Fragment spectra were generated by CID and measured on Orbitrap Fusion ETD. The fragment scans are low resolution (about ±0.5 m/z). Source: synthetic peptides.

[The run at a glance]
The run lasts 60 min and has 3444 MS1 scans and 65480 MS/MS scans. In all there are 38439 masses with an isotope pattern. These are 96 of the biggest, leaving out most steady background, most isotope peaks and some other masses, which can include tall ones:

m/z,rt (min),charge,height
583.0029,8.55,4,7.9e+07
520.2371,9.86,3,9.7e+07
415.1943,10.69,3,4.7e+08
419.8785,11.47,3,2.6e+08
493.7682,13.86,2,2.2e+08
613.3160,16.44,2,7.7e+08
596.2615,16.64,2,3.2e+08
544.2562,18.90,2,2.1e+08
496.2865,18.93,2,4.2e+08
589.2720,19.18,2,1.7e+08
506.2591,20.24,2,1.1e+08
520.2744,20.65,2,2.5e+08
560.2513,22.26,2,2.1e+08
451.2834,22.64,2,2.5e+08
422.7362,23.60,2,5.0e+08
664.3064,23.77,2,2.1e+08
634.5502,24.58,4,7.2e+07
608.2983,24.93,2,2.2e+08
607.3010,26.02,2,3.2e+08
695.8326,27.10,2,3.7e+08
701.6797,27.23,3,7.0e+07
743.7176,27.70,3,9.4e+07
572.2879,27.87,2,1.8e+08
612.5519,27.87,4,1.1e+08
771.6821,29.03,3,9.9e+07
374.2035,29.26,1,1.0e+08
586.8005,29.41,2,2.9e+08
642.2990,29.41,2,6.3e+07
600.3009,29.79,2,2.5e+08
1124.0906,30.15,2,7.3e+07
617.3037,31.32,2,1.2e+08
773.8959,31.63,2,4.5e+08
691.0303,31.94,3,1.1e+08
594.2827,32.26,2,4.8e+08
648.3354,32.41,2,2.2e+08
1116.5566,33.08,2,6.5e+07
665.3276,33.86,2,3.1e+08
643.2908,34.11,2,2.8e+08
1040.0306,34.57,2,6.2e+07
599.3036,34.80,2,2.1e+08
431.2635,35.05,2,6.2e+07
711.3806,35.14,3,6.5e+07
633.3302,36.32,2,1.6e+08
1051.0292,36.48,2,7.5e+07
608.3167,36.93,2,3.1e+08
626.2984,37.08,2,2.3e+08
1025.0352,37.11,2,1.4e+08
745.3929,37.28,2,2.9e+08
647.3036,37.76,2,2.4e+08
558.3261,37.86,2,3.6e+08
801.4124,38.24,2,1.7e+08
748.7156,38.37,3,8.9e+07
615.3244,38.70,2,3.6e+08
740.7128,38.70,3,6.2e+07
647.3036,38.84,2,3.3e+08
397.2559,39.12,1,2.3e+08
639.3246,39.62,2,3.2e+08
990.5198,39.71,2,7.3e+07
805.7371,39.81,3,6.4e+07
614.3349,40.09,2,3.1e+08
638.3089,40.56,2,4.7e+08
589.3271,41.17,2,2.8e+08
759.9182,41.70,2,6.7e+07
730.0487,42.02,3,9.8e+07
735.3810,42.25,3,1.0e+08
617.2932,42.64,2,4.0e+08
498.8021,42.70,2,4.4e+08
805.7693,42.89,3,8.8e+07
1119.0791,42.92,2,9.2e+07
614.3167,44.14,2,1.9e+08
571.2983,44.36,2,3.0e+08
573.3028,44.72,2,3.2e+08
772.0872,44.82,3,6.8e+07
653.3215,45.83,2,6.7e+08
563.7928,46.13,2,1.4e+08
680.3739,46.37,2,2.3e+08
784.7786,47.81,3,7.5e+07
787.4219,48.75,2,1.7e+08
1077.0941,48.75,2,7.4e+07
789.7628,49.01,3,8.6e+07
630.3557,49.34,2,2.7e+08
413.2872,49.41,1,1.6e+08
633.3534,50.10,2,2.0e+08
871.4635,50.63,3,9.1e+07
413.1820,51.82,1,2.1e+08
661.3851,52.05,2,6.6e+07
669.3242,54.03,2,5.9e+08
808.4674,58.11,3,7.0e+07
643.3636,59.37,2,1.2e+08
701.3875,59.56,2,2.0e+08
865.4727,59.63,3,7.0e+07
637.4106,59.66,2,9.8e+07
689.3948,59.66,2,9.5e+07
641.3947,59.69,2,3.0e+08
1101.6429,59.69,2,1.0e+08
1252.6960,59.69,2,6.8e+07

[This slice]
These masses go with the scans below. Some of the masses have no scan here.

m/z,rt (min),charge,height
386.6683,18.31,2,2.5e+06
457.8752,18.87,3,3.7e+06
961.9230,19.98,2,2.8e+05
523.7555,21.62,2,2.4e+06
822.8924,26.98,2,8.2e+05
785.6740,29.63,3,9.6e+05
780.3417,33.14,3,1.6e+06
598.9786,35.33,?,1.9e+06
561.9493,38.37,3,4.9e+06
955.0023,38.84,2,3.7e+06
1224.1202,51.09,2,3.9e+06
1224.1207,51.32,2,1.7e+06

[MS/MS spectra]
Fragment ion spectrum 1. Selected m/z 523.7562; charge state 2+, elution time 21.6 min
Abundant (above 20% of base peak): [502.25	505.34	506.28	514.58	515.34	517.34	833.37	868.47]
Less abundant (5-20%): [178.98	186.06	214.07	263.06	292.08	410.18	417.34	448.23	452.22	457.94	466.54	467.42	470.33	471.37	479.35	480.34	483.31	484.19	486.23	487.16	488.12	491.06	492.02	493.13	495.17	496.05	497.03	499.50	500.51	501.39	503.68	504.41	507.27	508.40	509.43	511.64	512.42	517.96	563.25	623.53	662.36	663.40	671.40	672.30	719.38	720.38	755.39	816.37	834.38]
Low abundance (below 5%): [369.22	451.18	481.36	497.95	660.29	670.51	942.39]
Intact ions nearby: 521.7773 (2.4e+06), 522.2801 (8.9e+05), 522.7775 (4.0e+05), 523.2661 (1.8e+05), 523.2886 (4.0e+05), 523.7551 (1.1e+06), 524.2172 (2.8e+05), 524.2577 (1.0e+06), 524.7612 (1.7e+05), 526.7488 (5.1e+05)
Suggested sequence: NVNGVDRLC[Carbamidomethyl] (prob. 99%)
Annotation: 514.58 prec-H2O^2, 833.37 y7, 868.47 b8, 719.38 y6, 563.25 y4, 214.07 b2, 186.06 a2, 834.38 y7 isotope, 484.19 b5, 662.36 y5, 178.98 y1, 417.34 y7^2, 448.23 y3, 755.39 b7, 816.37 y7-NH3, 292.08 y2, 720.38 y6 isotope, 663.40 y5 isotope

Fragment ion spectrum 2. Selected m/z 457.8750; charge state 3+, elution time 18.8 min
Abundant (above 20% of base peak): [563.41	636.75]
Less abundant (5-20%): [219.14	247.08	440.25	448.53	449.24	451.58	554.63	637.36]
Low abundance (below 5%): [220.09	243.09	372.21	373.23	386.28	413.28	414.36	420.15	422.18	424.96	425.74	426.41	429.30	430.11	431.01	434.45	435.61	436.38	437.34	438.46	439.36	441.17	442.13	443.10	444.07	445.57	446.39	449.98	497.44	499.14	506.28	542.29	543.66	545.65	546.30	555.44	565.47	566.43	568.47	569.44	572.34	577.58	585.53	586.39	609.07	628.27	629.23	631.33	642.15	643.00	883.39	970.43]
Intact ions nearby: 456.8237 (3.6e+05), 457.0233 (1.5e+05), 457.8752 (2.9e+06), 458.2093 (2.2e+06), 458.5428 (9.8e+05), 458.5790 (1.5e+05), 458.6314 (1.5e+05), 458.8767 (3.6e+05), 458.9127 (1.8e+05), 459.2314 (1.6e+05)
Suggested sequence: VFNQC[Carbamidomethyl]SHLTEH (prob. 99%)
Annotation: 563.41 y9^2, 636.75 y10^2, 219.14 a2, 247.08 b2, 424.96 y10^3, 442.13 y7^2, 497.44 y8-H2O^2, 506.28 y8^2

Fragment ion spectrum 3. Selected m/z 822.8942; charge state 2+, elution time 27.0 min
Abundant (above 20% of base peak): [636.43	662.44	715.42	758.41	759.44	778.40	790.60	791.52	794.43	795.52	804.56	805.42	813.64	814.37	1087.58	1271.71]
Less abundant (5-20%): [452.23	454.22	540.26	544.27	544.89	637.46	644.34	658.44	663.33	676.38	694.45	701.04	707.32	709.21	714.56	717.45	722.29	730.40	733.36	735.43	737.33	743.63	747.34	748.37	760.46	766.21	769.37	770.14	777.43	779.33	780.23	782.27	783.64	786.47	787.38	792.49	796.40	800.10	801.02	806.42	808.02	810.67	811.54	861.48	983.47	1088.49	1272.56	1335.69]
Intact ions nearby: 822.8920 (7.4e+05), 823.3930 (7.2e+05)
Suggested sequence: EDEPSPEAQPIAAYK (prob. 99%)
Annotation: 813.64 prec-H2O^2, 636.43 y12^2, 790.60 y7, 1087.58 y10, 662.44 y6, 1271.71 y12, 791.52 y7 isotope, 758.41 y14^2, 1088.49 y10 isotope, 701.04 y13^2, 1272.56 y12 isotope, 861.48 y8, 644.34 y6-H2O, 983.47 b9, 663.33 y6 isotope, 452.23 y4, 540.26 b5-H2O, 1335.69 b13

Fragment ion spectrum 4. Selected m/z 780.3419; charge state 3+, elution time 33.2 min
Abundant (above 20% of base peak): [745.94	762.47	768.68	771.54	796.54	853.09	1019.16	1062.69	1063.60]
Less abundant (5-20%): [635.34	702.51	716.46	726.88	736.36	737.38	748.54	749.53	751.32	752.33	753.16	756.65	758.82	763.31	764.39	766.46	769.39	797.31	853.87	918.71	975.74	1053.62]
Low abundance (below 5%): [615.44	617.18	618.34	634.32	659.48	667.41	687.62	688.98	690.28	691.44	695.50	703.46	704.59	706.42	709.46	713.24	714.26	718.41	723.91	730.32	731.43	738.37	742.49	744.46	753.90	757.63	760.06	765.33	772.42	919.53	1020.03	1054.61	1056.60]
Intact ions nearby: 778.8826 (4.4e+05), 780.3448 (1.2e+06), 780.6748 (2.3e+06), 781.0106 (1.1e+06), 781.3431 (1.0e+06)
Suggested sequence: SQSSNMLTPYDYSSVM[Oxidation]HYGR (prob. 90%)
Annotation: 1062.69 y18^2, 853.09 y14^2, 745.94 y12^2, 796.54 y13^2, 1019.16 y17^2, 975.74 y16^2, 918.71 y15^2, 748.54 b7, 1053.62 y18-H2O^2, 749.53 b7 isotope, 635.34 b6

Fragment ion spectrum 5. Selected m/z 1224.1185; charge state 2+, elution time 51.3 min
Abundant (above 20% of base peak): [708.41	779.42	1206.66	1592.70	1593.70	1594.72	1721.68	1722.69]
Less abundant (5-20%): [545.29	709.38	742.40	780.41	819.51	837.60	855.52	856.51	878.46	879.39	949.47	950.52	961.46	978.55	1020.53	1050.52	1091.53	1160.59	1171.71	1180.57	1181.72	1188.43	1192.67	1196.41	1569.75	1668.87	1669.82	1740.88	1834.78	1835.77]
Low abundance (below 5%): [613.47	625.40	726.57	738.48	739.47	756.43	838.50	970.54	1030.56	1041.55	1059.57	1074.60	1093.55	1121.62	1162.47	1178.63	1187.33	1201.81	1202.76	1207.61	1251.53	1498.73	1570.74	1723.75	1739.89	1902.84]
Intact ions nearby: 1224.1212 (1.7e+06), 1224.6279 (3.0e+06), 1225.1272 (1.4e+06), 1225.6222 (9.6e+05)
Suggested sequence: IVSSLLLEPEDC[Carbamidomethyl]AAAVAYC[Carbamidomethyl]LPR (prob. 99%)
Annotation: 1592.70 y14, 1593.70 y14 isotope, 779.42 y6, 708.41 b7-H2O or y5, 1721.68 y15, 1722.69 y15 isotope, 1668.87 b16, 1669.82 b16 isotope, 780.41 y6 isotope, 855.52 b8, 949.47 y8, 878.46 y7, 1569.75 b15, 837.60 b8-H2O, 1091.53 y10, 1834.78 y16, 545.29 y4, 1020.53 y9, 950.52 y8 isotope, 856.51 b8 isotope, 879.39 y7 isotope, 1835.77 y16 isotope, 1739.89 b17, 1570.74 b15 isotope, 1498.73 b14, 1251.53 y11, 726.57 b7, 613.47 b6, 1178.63 b11-H2O, 1902.84 b18

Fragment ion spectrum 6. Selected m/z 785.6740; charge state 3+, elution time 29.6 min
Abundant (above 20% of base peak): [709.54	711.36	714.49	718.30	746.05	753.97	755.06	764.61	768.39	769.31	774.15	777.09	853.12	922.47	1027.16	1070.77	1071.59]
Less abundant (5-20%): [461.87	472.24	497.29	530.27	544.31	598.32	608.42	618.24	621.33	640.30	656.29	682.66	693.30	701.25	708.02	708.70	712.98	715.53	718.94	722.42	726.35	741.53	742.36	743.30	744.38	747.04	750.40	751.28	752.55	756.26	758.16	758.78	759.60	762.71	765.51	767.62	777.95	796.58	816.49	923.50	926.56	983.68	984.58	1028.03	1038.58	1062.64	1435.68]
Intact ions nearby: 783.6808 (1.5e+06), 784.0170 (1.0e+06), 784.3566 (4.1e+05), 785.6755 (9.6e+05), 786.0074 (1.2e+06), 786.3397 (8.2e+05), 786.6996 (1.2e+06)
Compared with scan 4, this peptide measures about 16.00 Da heavier. The peaks in common include scan 4's y13^2 and y14^2. Moved by the same mass, divided by the ion's charge: scan 4's y15^2 to 926.56, y16^2 to 983.68, y17^2 to 1027.16, y18^2 to 1070.77.
Suggested sequence: SQSSNM[Oxidation]LTPYDYSSVM[Oxidation]HYGR (prob. 90%)
Annotation: 1070.77 y18^2, 746.05 y12^2 or b13^2, 1027.16 y17^2, 853.12 y14^2, 983.68 y16^2, 926.56 y15^2, 796.58 y13^2, 1062.64 b18^2, 693.30 b12-H2O^2, 656.29 y16^3, 618.24 y15^3

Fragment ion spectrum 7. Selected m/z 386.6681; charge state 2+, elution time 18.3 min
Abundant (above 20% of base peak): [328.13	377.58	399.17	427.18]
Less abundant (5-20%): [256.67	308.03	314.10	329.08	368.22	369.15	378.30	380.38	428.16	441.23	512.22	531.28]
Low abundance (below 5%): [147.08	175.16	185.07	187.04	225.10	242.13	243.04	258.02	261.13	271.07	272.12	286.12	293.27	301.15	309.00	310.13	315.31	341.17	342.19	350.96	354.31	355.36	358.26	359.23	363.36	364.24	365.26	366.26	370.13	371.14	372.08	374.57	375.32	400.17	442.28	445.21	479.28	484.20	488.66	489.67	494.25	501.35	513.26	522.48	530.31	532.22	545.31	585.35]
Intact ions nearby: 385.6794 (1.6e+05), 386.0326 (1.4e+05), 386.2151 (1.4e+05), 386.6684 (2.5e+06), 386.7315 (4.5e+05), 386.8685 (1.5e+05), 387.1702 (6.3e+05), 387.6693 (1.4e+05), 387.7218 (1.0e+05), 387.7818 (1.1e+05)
Suggested sequence: EMAIGDH (prob. 99%)
Annotation: 328.13 y3, 377.58 prec-H2O^2, 427.18 b4-H2O, 441.23 y4, 512.22 y5, 428.16 b4-H2O isotope, 314.10 b3-H2O, 513.26 y5 isotope, 484.20 b5-H2O, 271.07 y2, 442.28 y4 isotope, 261.13 b2, 494.25 y5-H2O, 445.21 b4

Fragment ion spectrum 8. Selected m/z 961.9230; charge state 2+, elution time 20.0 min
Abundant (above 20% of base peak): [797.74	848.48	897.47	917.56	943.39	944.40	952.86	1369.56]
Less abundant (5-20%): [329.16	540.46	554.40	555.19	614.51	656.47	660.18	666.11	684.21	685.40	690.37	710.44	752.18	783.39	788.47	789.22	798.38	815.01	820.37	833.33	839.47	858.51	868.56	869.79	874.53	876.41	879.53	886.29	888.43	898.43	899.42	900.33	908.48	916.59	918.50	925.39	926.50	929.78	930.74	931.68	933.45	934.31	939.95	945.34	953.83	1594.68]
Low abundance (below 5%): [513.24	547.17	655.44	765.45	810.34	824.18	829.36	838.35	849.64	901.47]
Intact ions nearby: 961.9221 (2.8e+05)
Suggested sequence: VQTPQPGTNDENEHVEE (prob. 90%)
Annotation: 952.86 prec-H2O^2, 1369.56 y12, 797.74 y14^2, 848.48 y15^2, 1594.68 y14, 329.16 b3, 554.40 b5, 690.37 b7-H2O, 513.24 y4

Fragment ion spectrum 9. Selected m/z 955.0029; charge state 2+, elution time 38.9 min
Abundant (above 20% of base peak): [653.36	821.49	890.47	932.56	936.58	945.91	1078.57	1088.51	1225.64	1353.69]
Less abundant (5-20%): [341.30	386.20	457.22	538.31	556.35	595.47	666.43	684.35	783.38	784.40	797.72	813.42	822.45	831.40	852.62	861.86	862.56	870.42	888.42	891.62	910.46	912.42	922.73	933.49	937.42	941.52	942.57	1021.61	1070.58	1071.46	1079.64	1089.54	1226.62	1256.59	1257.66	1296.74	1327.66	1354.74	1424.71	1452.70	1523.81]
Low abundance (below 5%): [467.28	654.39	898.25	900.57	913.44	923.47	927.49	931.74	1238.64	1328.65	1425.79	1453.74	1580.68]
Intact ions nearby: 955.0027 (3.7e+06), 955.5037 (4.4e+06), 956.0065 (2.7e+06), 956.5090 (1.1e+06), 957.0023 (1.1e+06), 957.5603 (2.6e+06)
Suggested sequence: SVQGLAGAFGAEPAPVAGPGR (prob. 99%)
Annotation: 821.49 y9, 1078.57 y12, 1088.51 b12, 1225.64 y13, 653.36 y7, 945.91 prec-H2O^2, 932.56 y10-H2O, 1353.69 y15 or b15, 822.45 y9 isotope, 831.40 b9, 1070.58 b12-H2O, 1256.59 b14, 1424.71 y16, 1021.61 y11, 813.42 b9-H2O, 457.22 y5, 1452.70 b16, 1523.81 b17, 666.43 b8-H2O, 941.52 b11-H2O, 888.42 b10, 1079.64 y12 isotope, 1089.54 b12 isotope, 861.86 y19^2, 684.35 b8, 870.42 b10-H2O, 1296.74 y14, 1226.62 y13 isotope, 386.20 y4, 1257.66 b14 isotope, 1453.74 b16 isotope, 654.39 y7 isotope, 1580.68 b18, 1425.79 y16 isotope, 1238.64 b14-H2O, 467.28 b5-H2O

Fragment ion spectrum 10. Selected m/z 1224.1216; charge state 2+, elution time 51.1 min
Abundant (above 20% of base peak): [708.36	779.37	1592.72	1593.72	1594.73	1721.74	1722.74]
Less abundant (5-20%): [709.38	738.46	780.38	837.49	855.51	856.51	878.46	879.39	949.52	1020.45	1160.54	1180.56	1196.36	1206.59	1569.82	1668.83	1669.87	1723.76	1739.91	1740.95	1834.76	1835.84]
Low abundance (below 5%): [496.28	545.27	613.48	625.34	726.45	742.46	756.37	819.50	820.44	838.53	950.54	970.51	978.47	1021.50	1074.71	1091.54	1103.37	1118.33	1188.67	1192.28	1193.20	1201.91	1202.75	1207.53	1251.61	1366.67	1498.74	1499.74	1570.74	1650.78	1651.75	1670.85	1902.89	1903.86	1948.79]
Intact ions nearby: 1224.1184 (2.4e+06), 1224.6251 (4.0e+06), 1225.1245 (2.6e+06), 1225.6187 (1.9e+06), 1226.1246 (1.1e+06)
The same precursor as scan 5 and at about the same time. Recurring here: scan 5's y7, y8, y9, y10, y11, y14, y15 and y16.
Suggested sequence: IVSSLLLEPEDC[Carbamidomethyl]AAAVAYC[Carbamidomethyl]LPR (prob. 99%)
Annotation: 1592.72 y14, 1593.72 y14 isotope, 779.37 y6, 1721.74 y15, 1722.74 y15 isotope, 708.36 y5, 780.38 y6 isotope, 1669.87 b16 isotope, 855.51 b8, 1668.83 b16, 878.46 y7, 949.52 y8, 837.49 b8-H2O, 1834.76 y16, 1569.82 b15, 1739.91 b17, 856.51 b8 isotope, 709.38 y5 isotope, 1835.84 y16 isotope, 1740.95 b17 isotope, 879.39 y7 isotope, 1020.45 y9, 1570.74 b15 isotope, 545.27 y4, 726.45 b7, 1498.74 b14, 1251.61 y11, 1091.54 y10, 1903.86 b18 isotope, 1499.74 b14 isotope, 950.54 y8 isotope, 1651.75 b16-H2O isotope, 1021.50 y9 isotope, 1366.67 y12, 1650.78 b16-H2O, 1902.89 b18, 613.48 b6

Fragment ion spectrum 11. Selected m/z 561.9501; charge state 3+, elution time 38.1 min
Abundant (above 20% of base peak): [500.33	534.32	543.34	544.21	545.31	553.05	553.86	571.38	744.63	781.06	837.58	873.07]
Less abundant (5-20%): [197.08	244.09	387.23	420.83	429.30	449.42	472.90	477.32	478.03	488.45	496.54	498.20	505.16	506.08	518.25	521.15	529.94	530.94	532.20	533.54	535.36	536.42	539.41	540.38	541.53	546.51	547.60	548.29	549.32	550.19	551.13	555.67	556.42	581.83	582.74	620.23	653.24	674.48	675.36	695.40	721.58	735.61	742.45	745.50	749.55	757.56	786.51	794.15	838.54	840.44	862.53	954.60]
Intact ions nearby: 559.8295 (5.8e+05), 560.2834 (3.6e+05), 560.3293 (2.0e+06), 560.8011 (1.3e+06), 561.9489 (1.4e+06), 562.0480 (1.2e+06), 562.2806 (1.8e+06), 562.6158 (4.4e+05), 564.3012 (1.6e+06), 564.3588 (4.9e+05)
Suggested sequence: PVVC[Carbamidomethyl]SHFAQDLWPK (prob. 98%)
Annotation: 744.63 y12^2, 543.34 y4, 571.38 b10^2 or y9^2, 794.15 y13^2, 429.30 y7^2, 244.09 y2, 786.51 y6, 197.08 b2

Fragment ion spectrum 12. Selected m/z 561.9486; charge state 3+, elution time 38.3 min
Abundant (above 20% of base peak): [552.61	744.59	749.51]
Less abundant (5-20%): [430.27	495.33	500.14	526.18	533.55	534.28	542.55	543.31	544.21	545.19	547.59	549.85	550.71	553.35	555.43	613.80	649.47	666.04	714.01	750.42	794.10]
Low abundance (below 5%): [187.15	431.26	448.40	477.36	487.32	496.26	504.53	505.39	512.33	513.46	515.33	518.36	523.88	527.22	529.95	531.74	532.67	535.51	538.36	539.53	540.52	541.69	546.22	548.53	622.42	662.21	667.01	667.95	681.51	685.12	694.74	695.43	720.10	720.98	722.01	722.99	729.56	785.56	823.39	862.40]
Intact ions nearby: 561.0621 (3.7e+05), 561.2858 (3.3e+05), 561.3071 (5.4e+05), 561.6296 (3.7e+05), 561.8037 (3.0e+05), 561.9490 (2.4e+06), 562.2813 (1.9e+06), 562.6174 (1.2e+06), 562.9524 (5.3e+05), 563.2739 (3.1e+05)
Suggested sequence: PVVC[Carbamidomethyl]SHFAQDLWPK (prob. 80%) or GLPTSPDRPGSTSPFAP (prob. 5%)
Annotation (first sequence): 744.59 y12^2, 543.31 y4 or b5, 430.27 y3

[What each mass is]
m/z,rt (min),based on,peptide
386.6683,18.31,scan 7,EMAIGDH
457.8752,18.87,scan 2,VFNQC[Carbamidomethyl]SHLTEH
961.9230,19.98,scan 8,VQTPQPGTNDENEHVEE
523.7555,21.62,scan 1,NVNGVDRLC[Carbamidomethyl]
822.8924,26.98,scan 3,EDEPSPEAQPIAAYK
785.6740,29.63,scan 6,SQSSNM[Oxidation]LTPYDYSSVM[Oxidation]HYGR
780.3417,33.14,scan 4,SQSSNMLTPYDYSSVM[Oxidation]HYGR
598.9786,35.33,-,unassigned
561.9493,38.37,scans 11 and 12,PVVC[Carbamidomethyl]SHFAQDLWPK
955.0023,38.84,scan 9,SVQGLAGAFGAEPAPVAGPGR
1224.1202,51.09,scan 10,IVSSLLLEPEDC[Carbamidomethyl]AAAVAYC[Carbamidomethyl]LPR
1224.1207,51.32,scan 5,IVSSLLLEPEDC[Carbamidomethyl]AAAVAYC[Carbamidomethyl]LPR